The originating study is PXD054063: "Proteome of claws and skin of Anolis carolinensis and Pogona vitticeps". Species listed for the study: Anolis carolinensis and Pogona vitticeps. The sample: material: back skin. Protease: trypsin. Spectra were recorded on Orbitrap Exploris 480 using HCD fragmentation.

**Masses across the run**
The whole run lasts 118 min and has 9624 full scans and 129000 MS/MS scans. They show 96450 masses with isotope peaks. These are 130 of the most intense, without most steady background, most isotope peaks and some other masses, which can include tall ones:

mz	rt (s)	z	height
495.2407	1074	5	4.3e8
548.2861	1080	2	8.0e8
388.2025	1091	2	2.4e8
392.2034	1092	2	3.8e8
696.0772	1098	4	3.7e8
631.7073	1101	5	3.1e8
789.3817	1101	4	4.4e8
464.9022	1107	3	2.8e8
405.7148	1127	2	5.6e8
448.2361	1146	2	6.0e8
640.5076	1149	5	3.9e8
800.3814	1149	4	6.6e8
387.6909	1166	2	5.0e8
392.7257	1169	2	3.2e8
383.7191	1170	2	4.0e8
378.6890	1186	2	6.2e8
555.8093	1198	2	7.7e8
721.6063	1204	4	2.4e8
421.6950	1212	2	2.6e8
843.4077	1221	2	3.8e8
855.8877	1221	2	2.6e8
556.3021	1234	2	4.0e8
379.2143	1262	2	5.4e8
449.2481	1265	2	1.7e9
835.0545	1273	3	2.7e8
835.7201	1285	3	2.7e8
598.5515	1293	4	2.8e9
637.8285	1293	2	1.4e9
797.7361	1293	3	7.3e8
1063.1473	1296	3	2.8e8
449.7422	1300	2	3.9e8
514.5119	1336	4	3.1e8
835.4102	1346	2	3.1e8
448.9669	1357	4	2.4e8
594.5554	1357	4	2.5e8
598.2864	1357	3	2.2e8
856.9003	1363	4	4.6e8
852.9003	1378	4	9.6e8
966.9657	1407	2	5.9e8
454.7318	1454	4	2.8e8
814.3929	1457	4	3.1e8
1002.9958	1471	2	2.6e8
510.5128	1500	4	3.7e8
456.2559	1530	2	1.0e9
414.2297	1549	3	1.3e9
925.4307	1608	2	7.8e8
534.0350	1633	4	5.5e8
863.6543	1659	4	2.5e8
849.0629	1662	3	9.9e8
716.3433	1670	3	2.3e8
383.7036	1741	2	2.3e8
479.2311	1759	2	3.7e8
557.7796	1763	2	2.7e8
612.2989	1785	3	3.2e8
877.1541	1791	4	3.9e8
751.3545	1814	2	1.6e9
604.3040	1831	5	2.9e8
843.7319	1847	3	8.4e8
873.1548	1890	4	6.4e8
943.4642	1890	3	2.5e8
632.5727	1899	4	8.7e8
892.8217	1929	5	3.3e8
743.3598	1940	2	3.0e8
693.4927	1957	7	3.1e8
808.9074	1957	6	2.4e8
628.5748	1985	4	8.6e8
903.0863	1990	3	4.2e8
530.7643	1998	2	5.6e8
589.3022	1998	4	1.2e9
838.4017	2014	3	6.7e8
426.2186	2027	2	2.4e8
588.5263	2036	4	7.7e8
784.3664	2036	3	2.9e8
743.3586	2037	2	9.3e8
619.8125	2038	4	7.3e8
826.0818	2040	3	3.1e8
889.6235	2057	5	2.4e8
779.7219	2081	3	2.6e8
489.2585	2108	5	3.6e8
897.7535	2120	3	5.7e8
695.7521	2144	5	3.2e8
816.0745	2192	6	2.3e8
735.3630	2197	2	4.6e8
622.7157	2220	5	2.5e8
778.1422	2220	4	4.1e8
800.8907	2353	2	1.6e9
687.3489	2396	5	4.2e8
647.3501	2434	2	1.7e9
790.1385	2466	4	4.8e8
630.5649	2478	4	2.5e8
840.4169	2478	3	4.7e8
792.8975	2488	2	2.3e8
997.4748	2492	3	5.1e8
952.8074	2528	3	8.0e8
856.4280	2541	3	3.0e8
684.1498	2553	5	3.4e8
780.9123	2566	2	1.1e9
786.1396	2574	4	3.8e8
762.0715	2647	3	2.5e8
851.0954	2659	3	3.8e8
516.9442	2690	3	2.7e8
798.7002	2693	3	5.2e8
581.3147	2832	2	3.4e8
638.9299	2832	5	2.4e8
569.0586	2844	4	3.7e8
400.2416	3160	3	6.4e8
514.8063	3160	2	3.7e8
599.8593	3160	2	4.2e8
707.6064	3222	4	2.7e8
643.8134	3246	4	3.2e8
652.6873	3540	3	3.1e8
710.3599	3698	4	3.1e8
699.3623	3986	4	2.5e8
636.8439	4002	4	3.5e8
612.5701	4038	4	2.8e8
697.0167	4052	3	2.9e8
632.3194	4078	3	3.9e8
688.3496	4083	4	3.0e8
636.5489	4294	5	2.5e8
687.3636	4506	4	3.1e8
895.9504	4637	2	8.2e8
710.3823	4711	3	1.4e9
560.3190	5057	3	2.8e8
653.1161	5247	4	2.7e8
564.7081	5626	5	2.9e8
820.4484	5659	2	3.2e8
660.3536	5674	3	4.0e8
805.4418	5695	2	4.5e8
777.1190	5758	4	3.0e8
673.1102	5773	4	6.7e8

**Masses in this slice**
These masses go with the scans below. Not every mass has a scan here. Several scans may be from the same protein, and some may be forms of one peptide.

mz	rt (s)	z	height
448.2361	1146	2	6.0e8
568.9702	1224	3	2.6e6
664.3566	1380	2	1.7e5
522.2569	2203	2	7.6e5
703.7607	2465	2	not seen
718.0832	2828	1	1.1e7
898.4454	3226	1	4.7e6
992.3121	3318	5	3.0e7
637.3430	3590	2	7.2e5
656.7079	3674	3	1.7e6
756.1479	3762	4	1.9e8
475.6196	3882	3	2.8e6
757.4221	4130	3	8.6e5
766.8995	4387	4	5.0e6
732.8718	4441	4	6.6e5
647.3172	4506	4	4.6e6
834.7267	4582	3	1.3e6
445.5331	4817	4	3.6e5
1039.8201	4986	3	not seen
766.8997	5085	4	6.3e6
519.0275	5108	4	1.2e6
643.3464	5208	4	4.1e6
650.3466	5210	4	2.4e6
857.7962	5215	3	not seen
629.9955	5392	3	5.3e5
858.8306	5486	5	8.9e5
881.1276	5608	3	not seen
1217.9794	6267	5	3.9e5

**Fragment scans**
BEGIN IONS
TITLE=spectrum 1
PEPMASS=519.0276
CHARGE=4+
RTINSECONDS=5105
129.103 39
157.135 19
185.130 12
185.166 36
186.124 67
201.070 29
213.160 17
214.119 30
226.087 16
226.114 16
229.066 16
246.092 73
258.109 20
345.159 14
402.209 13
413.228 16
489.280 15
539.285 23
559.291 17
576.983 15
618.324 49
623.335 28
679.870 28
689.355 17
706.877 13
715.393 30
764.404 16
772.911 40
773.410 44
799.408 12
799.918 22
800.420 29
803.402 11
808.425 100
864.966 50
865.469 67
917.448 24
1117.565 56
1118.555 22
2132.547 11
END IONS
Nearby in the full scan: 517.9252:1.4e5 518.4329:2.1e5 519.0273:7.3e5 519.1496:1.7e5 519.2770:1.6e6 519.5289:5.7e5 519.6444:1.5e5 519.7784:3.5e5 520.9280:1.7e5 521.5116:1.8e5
Explained peaks: {"y4": 489.280, "y5": 618.324, "y6": 689.355, "y7": 803.402, "y7 2+": 402.209, "y8": 917.448, "y10": 1117.565, "y10 2+": 559.291, "y11 2+": 623.335, "y12 2+": 679.870, "y13 2+": 715.393, "y14 2+": 772.911, "y15 2+": 808.425, "y15 3+": 539.285, "y16 2+": 864.966, "y16 3+": 576.983, "b2": 246.092, "b3": 345.159, "y1-H2O": 129.103, "y2-H2O": 186.124, "y13-NH3 2+": 706.877, "y14-NH3 2+": 764.404, "y15-H2O 2+": 799.408, "y15-NH3 2+": 799.918, "b2-NH3": 229.066, "internal LA-CO": 157.135, "internal LA": 185.130, "internal VL-CO": 185.166, "internal VL": 213.160, "internal NV": 214.119, "internal ADA": 258.109, "y14 2+ M+1": 773.410, "y15-NH3 2+ M+1": 800.420, "y16 2+ M+1": 865.469}
Suggested sequence: MNVLADALKSINNAEERGK - 99%
From: Small ribosomal subunit protein uS8 (RPS15A, A0A6J0UD27)

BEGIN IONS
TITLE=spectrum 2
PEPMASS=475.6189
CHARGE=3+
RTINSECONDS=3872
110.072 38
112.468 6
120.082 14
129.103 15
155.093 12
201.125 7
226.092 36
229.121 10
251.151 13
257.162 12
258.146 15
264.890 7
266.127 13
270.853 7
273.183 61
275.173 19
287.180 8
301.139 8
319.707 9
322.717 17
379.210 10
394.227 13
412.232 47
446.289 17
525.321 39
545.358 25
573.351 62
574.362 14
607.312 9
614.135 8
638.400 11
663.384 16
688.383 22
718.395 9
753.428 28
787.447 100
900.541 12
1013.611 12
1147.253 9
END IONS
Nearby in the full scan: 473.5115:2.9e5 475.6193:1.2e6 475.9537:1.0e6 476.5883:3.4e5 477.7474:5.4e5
Explained peaks: {"y2": 275.173, "y3": 412.232, "y4": 525.321, "y5": 638.400, "y5 2+": 319.707, "y6": 753.428, "y11 2+": 663.384, "b5": 573.351, "b5 2+": 287.180, "b7": 787.447, "b7 2+": 394.227, "b8": 900.541, "b9": 1013.611, "y1-H2O": 129.103, "y2-H2O": 257.162, "y2-NH3": 258.146, "a5": 545.358, "internal DI-CO": 201.125, "internal DI": 229.121, "internal LH": 251.151, "internal HQ": 266.127, "internal LHQ": 379.210, "imm. H": 110.072, "imm. F": 120.082}
Suggested sequence: VFRGIVDILHQK - 99%
From: Fibrinogen beta chain (FGB, A0A6J0SQ15)

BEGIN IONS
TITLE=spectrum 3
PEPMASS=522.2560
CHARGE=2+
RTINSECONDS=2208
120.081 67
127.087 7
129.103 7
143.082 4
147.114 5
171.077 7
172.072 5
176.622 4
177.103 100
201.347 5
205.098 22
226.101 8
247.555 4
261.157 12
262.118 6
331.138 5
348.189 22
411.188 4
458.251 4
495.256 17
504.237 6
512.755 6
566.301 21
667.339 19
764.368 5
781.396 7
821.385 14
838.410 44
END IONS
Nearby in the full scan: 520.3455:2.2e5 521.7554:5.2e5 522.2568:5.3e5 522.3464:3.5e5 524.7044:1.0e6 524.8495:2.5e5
Explained peaks: {"y1": 147.114, "y3": 261.157, "y4": 348.189, "y5": 495.256, "y6": 566.301, "y7": 667.339, "y8": 781.396, "y9": 838.410, "b2": 205.098, "b3": 262.118, "y1-H2O": 129.103, "y8-NH3": 764.368, "y9-NH3": 821.385, "y9-NH3 2+": 411.188, "a2": 177.103, "prec-H2O 2+": 512.755, "internal GN": 172.072, "imm. F": 120.081}
Suggested sequence: GFGNTAFSGGK selected as M+1 - 99%
From: Fibrinogen beta chain (FGB, A0A6J0SQ15)

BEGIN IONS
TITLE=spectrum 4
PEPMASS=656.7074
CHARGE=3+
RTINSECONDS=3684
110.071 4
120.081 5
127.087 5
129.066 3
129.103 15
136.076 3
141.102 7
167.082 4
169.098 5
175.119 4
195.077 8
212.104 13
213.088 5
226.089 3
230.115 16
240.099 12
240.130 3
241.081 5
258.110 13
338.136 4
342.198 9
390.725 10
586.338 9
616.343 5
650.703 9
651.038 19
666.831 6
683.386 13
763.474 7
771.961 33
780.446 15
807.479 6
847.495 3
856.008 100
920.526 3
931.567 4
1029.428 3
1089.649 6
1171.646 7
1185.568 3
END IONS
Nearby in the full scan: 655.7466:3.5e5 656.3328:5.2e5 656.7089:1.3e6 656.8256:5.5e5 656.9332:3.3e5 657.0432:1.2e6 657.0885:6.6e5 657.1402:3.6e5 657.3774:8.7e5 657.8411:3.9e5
Explained peaks: {"y1": 175.119, "y6": 586.338, "y7": 683.386, "y7 2+": 342.198, "y8": 780.446, "y8 2+": 390.725, "y11": 1089.649, "y15 2+": 771.961, "y16 2+": 807.479, "y17 2+": 856.008, "y18 2+": 920.526, "b2": 258.110, "y17-NH3 2+": 847.495, "b2-H2O": 240.099, "b2-NH3": 241.081, "b3-NH3": 338.136, "b11-NH3": 1171.646, "a2": 230.115, "prec-H2O 3+": 650.703, "prec-NH3 3+": 651.038, "internal PA-CO": 141.102, "internal PA": 169.098}
Suggested sequence: QEPAPSLRPVLPPPSGGIR - 99%
From: Fibrinogen beta chain (FGB, A0A6J0SQ15)

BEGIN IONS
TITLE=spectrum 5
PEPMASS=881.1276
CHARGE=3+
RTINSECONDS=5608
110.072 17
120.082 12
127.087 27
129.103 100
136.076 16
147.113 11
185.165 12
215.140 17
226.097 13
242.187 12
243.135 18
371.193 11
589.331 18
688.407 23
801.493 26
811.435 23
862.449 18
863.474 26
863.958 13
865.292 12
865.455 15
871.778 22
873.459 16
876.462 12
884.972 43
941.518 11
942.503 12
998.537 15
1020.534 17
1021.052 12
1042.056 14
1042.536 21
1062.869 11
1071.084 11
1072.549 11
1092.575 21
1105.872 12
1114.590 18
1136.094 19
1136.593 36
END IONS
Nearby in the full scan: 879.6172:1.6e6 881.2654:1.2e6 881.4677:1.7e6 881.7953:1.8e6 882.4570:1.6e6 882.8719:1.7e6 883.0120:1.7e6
Explained peaks: {"y13 2+": 811.435, "y14 2+": 884.972, "y15 2+": 941.518, "y16 2+": 998.537, "y17 2+": 1042.056, "y18 2+": 1092.575, "y19 2+": 1136.094, "b2": 243.135, "b3": 371.193, "y14-NH3 2+": 876.462, "a2": 215.140, "imm. F": 120.082, "imm. Y": 136.076, "y19 2+ M+1": 1136.593}
Suggested sequence: LEQSTSNIFSYTNILDERLAK[Carbamyl]R - 35%; or something unlisted - 65%
From: Fibrinogen beta chain (FGB, A0A6J0SQ15), if the peptide is right

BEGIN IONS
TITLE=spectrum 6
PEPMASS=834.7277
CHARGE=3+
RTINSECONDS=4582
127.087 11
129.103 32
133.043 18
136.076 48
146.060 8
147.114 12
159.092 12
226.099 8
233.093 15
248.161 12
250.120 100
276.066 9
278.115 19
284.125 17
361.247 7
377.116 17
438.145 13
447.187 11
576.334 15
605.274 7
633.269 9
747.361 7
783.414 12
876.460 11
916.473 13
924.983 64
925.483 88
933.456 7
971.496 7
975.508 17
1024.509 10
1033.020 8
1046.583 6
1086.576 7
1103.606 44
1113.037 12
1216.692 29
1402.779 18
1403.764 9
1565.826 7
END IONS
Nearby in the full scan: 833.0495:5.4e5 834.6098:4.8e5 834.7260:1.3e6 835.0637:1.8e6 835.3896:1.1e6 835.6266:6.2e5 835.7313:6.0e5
Explained peaks: {"y1": 147.114, "y2": 248.161, "y3": 361.247, "y5": 576.334, "y9": 1046.583, "y10": 1103.606, "y11": 1216.692, "y12": 1402.779, "y13": 1565.826, "y13 2+": 783.414, "y15 2+": 876.460, "y16 2+": 924.983, "y17 2+": 975.508, "y18 2+": 1033.020, "y19 2+": 1113.037, "b2": 278.115, "b3": 438.145, "y1-H2O": 129.103, "y10-NH3": 1086.576, "y16-NH3 2+": 916.473, "y18-NH3 2+": 1024.509, "a2": 250.120, "internal C[Carbamidomethyl]D": 276.066, "internal PGE": 284.125, "internal C[Carbamidomethyl]DT": 377.116, "internal PGEY": 447.187, "internal PGEYW": 633.269, "imm. C(cam)": 133.043, "imm. Y": 136.076, "imm. W": 159.092, "y16 2+ M+1": 925.483}
Suggested sequence: NYC[Carbamidomethyl]DTPGEYWLGNDKISQLTK - 99%
From: Fibrinogen beta chain (FGB, A0A6J0SQ15)

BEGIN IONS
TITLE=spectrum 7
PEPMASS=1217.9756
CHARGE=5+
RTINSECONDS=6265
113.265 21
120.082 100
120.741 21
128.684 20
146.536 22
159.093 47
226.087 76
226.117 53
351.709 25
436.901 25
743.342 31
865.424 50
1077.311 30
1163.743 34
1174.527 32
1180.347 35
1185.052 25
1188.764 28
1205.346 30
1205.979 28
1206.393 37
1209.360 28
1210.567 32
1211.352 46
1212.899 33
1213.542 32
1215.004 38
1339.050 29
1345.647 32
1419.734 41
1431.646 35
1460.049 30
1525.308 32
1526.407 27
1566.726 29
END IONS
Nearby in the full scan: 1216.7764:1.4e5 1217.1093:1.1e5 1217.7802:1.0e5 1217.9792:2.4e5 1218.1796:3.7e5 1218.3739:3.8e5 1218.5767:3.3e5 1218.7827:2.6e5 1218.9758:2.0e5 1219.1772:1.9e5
Explained peaks: -
Suggested sequence: unknown

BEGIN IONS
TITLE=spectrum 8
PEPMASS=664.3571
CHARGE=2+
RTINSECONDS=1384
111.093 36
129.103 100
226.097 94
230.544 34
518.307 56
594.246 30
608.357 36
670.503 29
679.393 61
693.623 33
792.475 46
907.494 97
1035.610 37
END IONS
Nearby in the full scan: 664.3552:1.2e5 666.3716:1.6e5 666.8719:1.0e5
Explained peaks: {"y5": 608.357, "y6": 679.393, "y7": 792.475, "y8": 907.494, "y9": 1035.610, "y9 2+": 518.307, "y1-H2O": 129.103}
Suggested sequence: YEKDIAAYRAK - 99%
From: High mobility group protein B2 (HMGB2, A0ABM5GIR7)

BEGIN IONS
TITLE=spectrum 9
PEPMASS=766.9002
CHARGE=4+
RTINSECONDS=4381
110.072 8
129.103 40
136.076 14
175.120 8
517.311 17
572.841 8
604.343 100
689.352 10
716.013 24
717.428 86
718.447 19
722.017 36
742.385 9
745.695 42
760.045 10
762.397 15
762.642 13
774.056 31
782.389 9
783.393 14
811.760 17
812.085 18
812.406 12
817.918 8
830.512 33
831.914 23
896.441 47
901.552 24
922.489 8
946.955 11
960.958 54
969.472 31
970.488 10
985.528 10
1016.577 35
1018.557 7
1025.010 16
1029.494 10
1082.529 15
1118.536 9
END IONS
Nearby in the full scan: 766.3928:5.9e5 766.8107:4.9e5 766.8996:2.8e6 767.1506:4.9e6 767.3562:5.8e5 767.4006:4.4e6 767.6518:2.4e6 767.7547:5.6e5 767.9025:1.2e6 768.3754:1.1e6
Explained peaks: {"y5": 604.343, "y6": 717.428, "y7": 830.512, "y1-H2O": 129.103, "prec-H2O 4+": 762.397, "prec-NH3 4+": 762.642}
Suggested sequence: [Carbamyl]-VQPVC[Carbamidomethyl]LASTRDLDPPADDLQIIITGWK - 30%; or something unlisted - 70%
From: Inactive serine protease PAMR1 (PAMR1, A0A6J0SXV2), if the peptide is right

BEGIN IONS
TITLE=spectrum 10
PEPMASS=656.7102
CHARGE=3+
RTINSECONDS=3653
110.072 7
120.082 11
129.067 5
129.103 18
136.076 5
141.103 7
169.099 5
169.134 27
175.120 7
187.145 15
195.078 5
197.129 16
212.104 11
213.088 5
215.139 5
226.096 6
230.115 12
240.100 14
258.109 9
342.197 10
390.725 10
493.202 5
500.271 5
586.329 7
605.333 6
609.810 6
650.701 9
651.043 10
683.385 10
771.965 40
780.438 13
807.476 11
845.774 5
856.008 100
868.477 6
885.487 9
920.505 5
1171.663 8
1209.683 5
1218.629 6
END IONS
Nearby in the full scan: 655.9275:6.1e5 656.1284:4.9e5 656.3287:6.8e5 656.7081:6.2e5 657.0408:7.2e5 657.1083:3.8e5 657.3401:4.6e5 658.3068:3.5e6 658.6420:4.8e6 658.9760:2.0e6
Same precursor as scan 4. Recurring here: scan 4's y6, y7, y7 2+, y8, y8 2+, y15 2+, y16 2+ and y17 2+.
Explained peaks: {"y1": 175.120, "y6": 586.329, "y7": 683.385, "y7 2+": 342.197, "y8": 780.438, "y8 2+": 390.725, "y15 2+": 771.965, "y16 2+": 807.476, "y17 2+": 856.008, "b2": 258.109, "b2-H2O": 240.100, "b11-NH3": 1171.663, "a2": 230.115, "prec-H2O 3+": 650.701, "internal PA-CO": 141.103, "internal PA": 169.099, "internal PV-CO": 169.134, "internal PV": 197.129}
Suggested sequence: QEPAPSLRPVLPPPSGGIR - 90%
From: Fibrinogen beta chain (FGB, A0A6J0SQ15)

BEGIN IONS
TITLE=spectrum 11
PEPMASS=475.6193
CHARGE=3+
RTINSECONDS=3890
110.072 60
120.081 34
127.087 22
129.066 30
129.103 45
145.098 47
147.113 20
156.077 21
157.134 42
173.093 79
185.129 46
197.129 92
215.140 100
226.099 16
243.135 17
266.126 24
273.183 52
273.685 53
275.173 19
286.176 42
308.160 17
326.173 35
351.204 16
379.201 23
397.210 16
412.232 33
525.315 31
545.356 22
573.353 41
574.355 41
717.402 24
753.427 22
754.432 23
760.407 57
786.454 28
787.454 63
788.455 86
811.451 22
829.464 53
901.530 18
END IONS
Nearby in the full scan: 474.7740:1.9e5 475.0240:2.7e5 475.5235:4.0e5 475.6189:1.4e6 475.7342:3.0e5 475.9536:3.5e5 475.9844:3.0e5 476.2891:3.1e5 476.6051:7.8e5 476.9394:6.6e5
The same precursor as scan 2 and at about the same time. Shared peaks include scan 2's b5, b7, y2, y3, y4 and y6.
Explained peaks: {"y1": 147.113, "y2": 275.173, "y3": 412.232, "y4": 525.315, "y6": 753.427, "b5": 573.353, "b7": 787.454, "y1-H2O": 129.103, "a5": 545.356, "imm. H": 110.072, "imm. F": 120.081}
Suggested sequence: VFRGIVDILHQK - 99%
From: Fibrinogen beta chain (FGB, A0A6J0SQ15)

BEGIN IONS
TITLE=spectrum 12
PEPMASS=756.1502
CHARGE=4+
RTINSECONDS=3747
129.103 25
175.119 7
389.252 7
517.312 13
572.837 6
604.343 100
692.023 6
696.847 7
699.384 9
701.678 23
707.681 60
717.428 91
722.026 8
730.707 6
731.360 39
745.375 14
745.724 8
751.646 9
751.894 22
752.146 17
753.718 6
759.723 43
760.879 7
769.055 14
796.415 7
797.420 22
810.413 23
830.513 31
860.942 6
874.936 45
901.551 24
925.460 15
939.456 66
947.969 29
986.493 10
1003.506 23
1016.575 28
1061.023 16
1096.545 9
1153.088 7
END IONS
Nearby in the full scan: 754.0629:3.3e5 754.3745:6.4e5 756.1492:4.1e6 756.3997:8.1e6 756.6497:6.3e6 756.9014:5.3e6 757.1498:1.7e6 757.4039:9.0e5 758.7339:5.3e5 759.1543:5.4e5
Explained peaks: {"y5": 604.343, "y6": 717.428, "y7": 830.513, "b16 2+": 860.942, "b20 2+": 1096.545, "b21 2+": 1153.088, "y1-H2O": 129.103, "b9-NH3": 939.456, "prec-H2O 4+": 751.646, "prec-NH3 4+": 751.894, "prec-NH3 4+ M+1": 752.146}
Suggested sequence: VQPVC[Carbamidomethyl]LASTRDLDPPADDLQIIITGWK - 60%; or something unlisted - 40%
From: Inactive serine protease PAMR1 (PAMR1, A0A6J0SXV2), if the peptide is right

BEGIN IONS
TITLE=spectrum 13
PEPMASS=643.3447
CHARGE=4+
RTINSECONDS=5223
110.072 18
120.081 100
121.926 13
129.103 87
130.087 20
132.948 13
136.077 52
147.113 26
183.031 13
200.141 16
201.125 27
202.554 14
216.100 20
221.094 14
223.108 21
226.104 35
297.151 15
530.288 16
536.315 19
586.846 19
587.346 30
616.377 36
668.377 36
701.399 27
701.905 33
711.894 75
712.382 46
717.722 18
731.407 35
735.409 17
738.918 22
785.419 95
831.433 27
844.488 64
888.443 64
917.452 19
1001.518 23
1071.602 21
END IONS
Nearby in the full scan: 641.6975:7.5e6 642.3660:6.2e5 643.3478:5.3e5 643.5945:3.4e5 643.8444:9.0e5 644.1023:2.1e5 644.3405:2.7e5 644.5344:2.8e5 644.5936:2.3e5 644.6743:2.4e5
Explained peaks: {"y1": 147.113, "y5": 616.377, "y6": 731.407, "y7": 844.488, "y9": 1071.602, "y9 2+": 536.315, "y10 2+": 586.846, "y11 2+": 668.377, "y12 2+": 711.894, "y13 2+": 785.419, "b8": 888.443, "b9": 1001.518, "y1-H2O": 129.103, "y1-NH3": 130.087, "y2-H2O": 200.141, "y2-NH3": 201.125, "internal QS": 216.100, "imm. F": 120.081, "imm. Y": 136.077}
Suggested sequence: KLEQSTSNIFSYTNILDERLAK - 90%
From: Fibrinogen beta chain (FGB, A0A6J0SQ15)

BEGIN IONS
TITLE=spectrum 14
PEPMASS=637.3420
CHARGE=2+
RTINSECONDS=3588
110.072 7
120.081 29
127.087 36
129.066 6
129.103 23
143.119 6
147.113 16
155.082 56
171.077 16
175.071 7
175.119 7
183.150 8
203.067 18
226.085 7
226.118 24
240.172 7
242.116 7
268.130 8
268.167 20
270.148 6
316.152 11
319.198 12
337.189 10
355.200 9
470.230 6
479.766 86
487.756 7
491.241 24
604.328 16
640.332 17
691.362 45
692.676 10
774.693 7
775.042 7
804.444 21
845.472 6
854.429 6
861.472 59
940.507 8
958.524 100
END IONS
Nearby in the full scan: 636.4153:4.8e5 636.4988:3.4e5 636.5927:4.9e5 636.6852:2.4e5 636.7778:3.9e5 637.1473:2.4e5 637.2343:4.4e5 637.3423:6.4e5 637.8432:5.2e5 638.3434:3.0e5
Explained peaks: {"y1": 147.113, "y3": 319.198, "y5": 491.241, "y6": 604.328, "y7": 691.362, "y8": 804.444, "y9": 861.472, "y10": 958.524, "y10 2+": 479.766, "b2": 203.067, "b3": 316.152, "b5": 470.230, "y1-H2O": 129.103, "y10-H2O": 940.507, "a2": 175.071, "internal PG-CO": 127.087, "internal PG": 155.082, "internal IPG": 268.167, "internal PGLS": 355.200}
Suggested sequence: SDIPGLSIGDTAK - 99%
From: High mobility group protein B2 (HMGB2, A0ABM5GIR7)

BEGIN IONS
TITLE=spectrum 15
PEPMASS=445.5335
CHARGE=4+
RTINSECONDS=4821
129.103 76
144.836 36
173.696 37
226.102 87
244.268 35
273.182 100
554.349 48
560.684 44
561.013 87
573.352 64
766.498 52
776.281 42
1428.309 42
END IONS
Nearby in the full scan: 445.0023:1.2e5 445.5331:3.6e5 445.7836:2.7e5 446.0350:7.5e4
Explained peaks: {"y6": 766.498, "y9 2+": 554.349, "y14 3+": 560.684, "b5": 573.352, "y1-H2O": 129.103, "y14 3+ M+1": 561.013}
Suggested sequence: VFRGIVDILHQKLLK - 90%
From: Fibrinogen beta chain (FGB, A0A6J0SQ15)

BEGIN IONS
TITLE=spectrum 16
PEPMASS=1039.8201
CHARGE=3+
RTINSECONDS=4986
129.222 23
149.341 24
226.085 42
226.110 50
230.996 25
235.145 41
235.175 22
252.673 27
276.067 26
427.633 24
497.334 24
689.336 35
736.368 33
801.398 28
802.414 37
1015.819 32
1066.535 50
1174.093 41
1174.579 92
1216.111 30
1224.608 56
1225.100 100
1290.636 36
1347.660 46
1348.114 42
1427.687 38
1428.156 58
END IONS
Explained peaks: {"y7": 736.368, "y12 2+": 689.336, "y14 2+": 802.414, "y19 2+": 1066.535, "y21 2+": 1174.579, "y22 2+": 1225.100, "y23 2+": 1290.636, "y24 2+": 1348.114, "y25 2+": 1428.156, "y22-H2O 2+": 1216.111, "a2": 235.145, "internal C[Carbamidomethyl]D": 276.067}
Suggested sequence: VYC[Carbamidomethyl]DMTTDN[Deamidated]GGWLLIQNRQDGSVNFGR - 75%; or something unlisted - 25%
From: Fibrinogen beta chain (FGB, A0A6J0SQ15), if the peptide is right

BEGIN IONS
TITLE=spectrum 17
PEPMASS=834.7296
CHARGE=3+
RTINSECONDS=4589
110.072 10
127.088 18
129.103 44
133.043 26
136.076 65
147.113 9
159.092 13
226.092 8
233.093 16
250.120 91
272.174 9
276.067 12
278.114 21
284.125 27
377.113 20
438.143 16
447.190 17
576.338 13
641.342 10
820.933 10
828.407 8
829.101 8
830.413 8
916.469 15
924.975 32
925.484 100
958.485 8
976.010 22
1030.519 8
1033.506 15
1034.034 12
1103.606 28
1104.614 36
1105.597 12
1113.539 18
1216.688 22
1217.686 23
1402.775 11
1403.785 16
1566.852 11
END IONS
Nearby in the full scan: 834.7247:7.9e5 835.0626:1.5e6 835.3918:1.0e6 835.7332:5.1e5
Same precursor as scan 6 and at about the same time. The peaks in common include that scan's b2, b3, y1, y5, y10, y11, y12 and y16 2+.
Explained peaks: {"y1": 147.113, "y5": 576.338, "y10": 1103.606, "y11": 1216.688, "y12": 1402.775, "y16 2+": 924.975, "b2": 278.114, "b3": 438.143, "y1-H2O": 129.103, "y16-NH3 2+": 916.469, "a2": 250.120, "internal PGE": 284.125, "internal C[Carbamidomethyl]DT": 377.113, "internal PGEY": 447.190, "imm. C(cam)": 133.043, "imm. Y": 136.076, "imm. W": 159.092, "y10 M+1": 1104.614, "y11 M+1": 1217.686, "y12 M+1": 1403.785}
Suggested sequence: NYC[Carbamidomethyl]DTPGEYWLGNDKISQLTK - 90%
From: Fibrinogen beta chain (FGB, A0A6J0SQ15)

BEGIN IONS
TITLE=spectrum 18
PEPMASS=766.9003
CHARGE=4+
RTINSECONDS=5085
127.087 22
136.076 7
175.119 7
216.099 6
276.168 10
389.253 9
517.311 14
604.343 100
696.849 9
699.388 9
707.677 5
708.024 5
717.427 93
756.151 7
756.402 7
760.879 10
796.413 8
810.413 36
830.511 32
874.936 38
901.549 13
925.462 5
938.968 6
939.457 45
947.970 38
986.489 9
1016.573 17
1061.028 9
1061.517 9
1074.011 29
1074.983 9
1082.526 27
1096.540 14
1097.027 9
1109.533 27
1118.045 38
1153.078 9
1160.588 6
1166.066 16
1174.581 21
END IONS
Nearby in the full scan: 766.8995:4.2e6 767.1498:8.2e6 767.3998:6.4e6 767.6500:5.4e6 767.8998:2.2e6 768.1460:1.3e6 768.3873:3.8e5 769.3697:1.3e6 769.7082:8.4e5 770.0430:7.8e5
Explained peaks: -
Suggested sequence: unassigned

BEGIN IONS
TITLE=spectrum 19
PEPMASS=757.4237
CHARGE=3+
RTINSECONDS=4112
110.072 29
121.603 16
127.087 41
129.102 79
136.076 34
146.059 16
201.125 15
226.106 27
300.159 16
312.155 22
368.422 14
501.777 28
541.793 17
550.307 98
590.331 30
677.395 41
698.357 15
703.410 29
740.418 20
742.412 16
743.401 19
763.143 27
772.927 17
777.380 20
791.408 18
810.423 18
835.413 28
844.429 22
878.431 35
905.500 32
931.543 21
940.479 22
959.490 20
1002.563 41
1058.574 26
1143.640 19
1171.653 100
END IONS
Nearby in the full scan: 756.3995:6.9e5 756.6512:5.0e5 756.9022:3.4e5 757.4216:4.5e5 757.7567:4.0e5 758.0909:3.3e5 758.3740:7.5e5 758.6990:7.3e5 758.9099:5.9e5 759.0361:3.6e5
Explained peaks: {"y8": 905.500, "y9": 1002.563, "y9 2+": 501.777, "y10 2+": 550.307, "y17 2+": 931.543, "y19 3+": 677.395, "b9": 959.490, "b10": 1058.574, "b11": 1171.653, "y4-NH3": 590.331, "y7-NH3": 791.408, "y10-NH3 2+": 541.793, "b8-H2O": 844.429, "internal SL": 201.125, "imm. Y": 136.076}
Suggested sequence: [Gln->pyro-Glu]-QEPAPSLRPVLPPPSGGIRYR - 90%
From: Fibrinogen beta chain (FGB, A0A6J0SQ15)

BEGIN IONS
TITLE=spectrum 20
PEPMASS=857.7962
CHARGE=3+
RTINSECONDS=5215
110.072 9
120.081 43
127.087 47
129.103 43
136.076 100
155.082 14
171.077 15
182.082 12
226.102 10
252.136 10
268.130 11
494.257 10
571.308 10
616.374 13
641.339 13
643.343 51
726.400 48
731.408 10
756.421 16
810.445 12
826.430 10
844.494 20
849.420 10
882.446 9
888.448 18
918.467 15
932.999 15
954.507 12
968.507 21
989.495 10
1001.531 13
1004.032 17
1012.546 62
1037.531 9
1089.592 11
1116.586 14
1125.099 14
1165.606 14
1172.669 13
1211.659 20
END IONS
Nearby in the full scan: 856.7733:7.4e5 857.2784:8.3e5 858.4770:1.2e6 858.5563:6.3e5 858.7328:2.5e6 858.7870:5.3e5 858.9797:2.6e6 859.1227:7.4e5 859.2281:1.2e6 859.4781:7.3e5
Explained peaks: {"y6": 731.408, "y7": 844.494, "y10": 1172.669, "b8": 888.448, "b9": 1001.531, "y1-H2O": 129.103, "imm. F": 120.081, "imm. Y": 136.076}
Suggested sequence: KLEQSTSNIFSYTNILDERLAK selected as M+1 - 90%
From: Fibrinogen beta chain (FGB, A0A6J0SQ15)

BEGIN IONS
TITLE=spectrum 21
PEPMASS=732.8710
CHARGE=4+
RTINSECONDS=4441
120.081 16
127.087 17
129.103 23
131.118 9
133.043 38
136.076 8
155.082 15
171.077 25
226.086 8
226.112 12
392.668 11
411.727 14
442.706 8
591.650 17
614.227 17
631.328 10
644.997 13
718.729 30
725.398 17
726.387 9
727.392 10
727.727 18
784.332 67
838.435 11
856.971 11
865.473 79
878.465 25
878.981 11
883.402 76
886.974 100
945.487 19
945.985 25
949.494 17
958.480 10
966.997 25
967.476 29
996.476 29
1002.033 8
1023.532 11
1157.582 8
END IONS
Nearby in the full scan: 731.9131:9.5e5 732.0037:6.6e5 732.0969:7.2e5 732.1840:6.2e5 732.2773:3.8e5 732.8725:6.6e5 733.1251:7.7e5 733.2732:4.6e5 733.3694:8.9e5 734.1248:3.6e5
Explained peaks: {"y14 2+": 838.435, "y15 2+": 886.974, "y15 3+": 591.650, "y16 2+": 966.997, "y16 3+": 644.997, "y17 2+": 1023.532, "b5": 614.227, "b7": 784.332, "b7 2+": 392.668, "b8": 883.402, "b9": 996.476, "y1-H2O": 129.103, "y15-NH3 2+": 878.465, "y16-NH3 2+": 958.480, "imm. C(cam)": 133.043}
Suggested sequence: HMSEELGVLC[Carbamidomethyl]PTGC[Carbamidomethyl]ELRTEVLK[Carbamyl]QAK - 25%; or HMSEELGVLC[Carbamidomethyl]PTGC[Carbamidomethyl]ELRTEVLKQAK[Carbamyl] - 5%; or something unlisted - 70%
The site of the modification is ambiguous.
From: Fibrinogen beta chain (FGB, A0A6J0SQ15), if the peptide is right

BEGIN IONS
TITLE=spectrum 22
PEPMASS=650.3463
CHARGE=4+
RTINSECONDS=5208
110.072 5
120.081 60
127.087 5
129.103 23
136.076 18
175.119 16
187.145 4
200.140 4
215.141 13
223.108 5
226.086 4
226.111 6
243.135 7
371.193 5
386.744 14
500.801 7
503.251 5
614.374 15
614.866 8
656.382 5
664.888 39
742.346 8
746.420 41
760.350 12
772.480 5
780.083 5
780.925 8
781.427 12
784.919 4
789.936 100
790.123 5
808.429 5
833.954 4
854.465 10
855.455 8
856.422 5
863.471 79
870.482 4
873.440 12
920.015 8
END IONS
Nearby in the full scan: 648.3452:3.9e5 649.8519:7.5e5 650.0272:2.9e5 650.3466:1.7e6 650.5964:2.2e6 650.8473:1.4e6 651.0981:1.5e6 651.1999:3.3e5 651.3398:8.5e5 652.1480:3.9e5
Explained peaks: {"y1": 175.119, "y6": 772.480, "y6 2+": 386.744, "y8 2+": 500.801, "y11 2+": 664.888, "y12 2+": 746.420, "y13 2+": 789.936, "y14 2+": 863.471, "y15 2+": 920.015, "b2": 243.135, "b3": 371.193, "b7": 760.350, "b8": 873.440, "y7-NH3": 870.482, "y11-NH3 2+": 656.382, "y13-H2O 2+": 780.925, "y13-NH3 2+": 781.427, "y14-H2O 2+": 854.465, "b7-H2O": 742.346, "a2": 215.141, "internal AK": 200.140, "imm. F": 120.081, "imm. Y": 136.076}
Suggested sequence: LEQSTSNIFSYTNILDERLAKR - 99%
From: Fibrinogen beta chain (FGB, A0A6J0SQ15)

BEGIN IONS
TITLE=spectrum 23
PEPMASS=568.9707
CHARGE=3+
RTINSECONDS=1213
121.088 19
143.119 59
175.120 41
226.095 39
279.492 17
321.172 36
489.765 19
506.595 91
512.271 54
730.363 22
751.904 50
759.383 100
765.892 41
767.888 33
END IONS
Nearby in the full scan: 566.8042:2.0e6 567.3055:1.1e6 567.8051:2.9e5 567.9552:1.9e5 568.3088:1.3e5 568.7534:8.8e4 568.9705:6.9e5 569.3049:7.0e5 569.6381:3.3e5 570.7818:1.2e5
Explained peaks: -
Suggested sequence: not identified

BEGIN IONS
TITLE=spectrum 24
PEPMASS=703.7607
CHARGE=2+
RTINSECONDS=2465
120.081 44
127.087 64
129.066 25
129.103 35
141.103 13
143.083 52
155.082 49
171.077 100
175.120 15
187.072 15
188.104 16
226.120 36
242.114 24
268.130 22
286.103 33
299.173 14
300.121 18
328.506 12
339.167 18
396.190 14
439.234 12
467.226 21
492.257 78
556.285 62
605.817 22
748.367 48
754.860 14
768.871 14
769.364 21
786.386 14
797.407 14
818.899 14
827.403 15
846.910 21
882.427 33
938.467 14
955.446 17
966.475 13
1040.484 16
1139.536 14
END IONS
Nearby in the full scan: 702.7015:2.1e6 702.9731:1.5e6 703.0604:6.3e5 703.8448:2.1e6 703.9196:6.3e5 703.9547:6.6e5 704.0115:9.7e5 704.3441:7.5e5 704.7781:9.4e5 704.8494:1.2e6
Explained peaks: -
Suggested sequence: unknown

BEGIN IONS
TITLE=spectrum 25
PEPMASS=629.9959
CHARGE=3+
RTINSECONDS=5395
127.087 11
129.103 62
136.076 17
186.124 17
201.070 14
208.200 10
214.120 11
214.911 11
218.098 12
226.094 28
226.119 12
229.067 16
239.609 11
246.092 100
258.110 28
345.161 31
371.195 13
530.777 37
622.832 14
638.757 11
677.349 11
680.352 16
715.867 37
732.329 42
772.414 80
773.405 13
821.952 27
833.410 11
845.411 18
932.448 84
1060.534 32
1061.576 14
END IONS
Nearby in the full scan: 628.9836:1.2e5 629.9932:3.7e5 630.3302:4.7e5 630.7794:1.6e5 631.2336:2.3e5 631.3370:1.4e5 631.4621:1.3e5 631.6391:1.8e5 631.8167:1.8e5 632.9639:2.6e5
Against scan 1, this peptide measures about 185.12 Da lighter. Shared peaks include scan 1's b2 and b3. Shifted by that mass, divided by the ion's charge: that scan's y8 to 732.329 (y6 here), y10 to 932.448 (y8 here), y11 2+ to 530.777 (y9 2+ here), y13 2+ to 622.832 (y11 2+ here), y14 2+ to 680.352 (y12 2+ here).
Explained peaks: {"y6": 732.329, "y7": 845.411, "y8": 932.448, "y9": 1060.534, "y9 2+": 530.777, "y11 2+": 622.832, "y12 2+": 680.352, "y13 2+": 715.867, "y14 2+": 772.414, "y15 2+": 821.952, "b2": 246.092, "b3": 345.161, "b2-NH3": 229.067, "a2": 218.098, "internal NV-CO": 186.124, "internal NV": 214.120, "internal ADA": 258.110, "internal LADA": 371.195}
Suggested sequence: MNVLADALKSINNAEER - 99%
From: Small ribosomal subunit protein uS8 (RPS15A, A0A6J0UD27)

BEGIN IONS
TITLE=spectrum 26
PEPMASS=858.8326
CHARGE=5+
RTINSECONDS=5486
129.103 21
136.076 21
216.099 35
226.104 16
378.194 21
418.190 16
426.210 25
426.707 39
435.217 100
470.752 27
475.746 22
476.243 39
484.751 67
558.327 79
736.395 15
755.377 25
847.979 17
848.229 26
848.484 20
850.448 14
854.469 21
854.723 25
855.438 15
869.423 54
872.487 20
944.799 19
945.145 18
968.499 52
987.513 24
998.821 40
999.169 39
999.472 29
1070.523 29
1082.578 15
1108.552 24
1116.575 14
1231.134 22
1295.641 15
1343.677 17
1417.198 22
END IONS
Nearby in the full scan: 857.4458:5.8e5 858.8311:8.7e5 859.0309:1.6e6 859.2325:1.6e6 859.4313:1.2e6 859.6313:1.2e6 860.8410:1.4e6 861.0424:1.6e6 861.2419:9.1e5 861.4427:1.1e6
Explained peaks: {"y5": 558.327, "y8": 872.487, "y9": 987.513, "y12": 1343.677, "y13 2+": 736.395, "y19 2+": 1116.575, "y25 3+": 998.821, "y27 3+": 1070.523, "b6": 755.377, "b6 2+": 378.194, "b7": 869.423, "b7 2+": 435.217, "b8": 968.499, "b8 2+": 484.751, "y1-H2O": 129.103, "y8-H2O": 854.469, "y10-H2O": 1082.578, "b7-H2O 2+": 426.210, "b7-NH3 2+": 426.707, "b8-H2O 2+": 475.746, "b8-NH3 2+": 476.243, "internal SQ": 216.099, "imm. Y": 136.076}
Suggested sequence: QIRDNQNVISQYNQEVEEHYAFIKENLDSNIPSNLK - 90%
From: Fibrinogen beta chain (FGB, A0A6J0SQ15)

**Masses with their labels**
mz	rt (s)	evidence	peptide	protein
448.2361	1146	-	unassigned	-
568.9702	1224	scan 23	unassigned	-
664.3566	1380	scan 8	YEKDIAAYRAK	HMGB2
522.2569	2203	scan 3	GFGNTAFSGGK selected as M+1	FGB
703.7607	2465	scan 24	unassigned	-
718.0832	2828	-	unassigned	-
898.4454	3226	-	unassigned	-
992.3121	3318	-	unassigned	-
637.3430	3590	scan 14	SDIPGLSIGDTAK	HMGB2
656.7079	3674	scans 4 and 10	QEPAPSLRPVLPPPSGGIR	FGB
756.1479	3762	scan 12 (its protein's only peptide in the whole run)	VQPVC[Carbamidomethyl]LASTRDLDPPADDLQIIITGWK (uncertain)	PAMR1, if the peptide is right (rests on one peptide)
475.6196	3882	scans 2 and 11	VFRGIVDILHQK	FGB
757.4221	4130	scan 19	[Gln->pyro-Glu]-QEPAPSLRPVLPPPSGGIRYR	FGB
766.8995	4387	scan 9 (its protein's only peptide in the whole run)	[Carbamyl]-VQPVC[Carbamidomethyl]LASTRDLDPPADDLQIIITGWK (only a guess)	PAMR1, if the peptide is right (rests on one peptide)
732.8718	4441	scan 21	HMSEELGVLC[Carbamidomethyl]PTGC[Carbamidomethyl]ELRTEVLK[Carbamyl]QAK (only a guess)	FGB, if the peptide is right
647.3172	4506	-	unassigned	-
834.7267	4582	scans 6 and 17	NYC[Carbamidomethyl]DTPGEYWLGNDKISQLTK	FGB
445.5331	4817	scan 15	VFRGIVDILHQKLLK	FGB
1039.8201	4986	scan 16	VYC[Carbamidomethyl]DMTTDN[Deamidated]GGWLLIQNRQDGSVNFGR (uncertain)	FGB, if the peptide is right
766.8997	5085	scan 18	unassigned	-
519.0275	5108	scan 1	MNVLADALKSINNAEERGK	RPS15A
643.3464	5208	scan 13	KLEQSTSNIFSYTNILDERLAK	FGB
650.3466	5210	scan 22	LEQSTSNIFSYTNILDERLAKR	FGB
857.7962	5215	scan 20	KLEQSTSNIFSYTNILDERLAK selected as M+1	FGB
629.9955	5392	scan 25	MNVLADALKSINNAEER	RPS15A
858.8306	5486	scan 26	QIRDNQNVISQYNQEVEEHYAFIKENLDSNIPSNLK	FGB
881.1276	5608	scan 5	LEQSTSNIFSYTNILDERLAK[Carbamyl]R (only a guess)	FGB, if the peptide is right
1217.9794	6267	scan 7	unassigned	-

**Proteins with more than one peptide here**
- Scans 1 and 25: 2 peptides of Small ribosomal subunit protein uS8 (RPS15A, A0A6J0UD27). These scans cover residues 4-22 of its 130 residues.
- Scans 2, 3, 4, 6, 10, 11, 13, 15, 17, 19, 20, 22 and 26: 9 peptides of Fibrinogen beta chain (FGB, A0A6J0SQ15). These scans cover residues 59-79, 144-166, 169-219 and 310-341 of its 497 residues. Scans 5, 16 and 21 may belong here too.
- Scans 8 and 14: 2 peptides of High mobility group protein B2 (HMGB2, A0ABM5GIR7). These scans cover residues 114-126 and 154-164 of its 209 residues.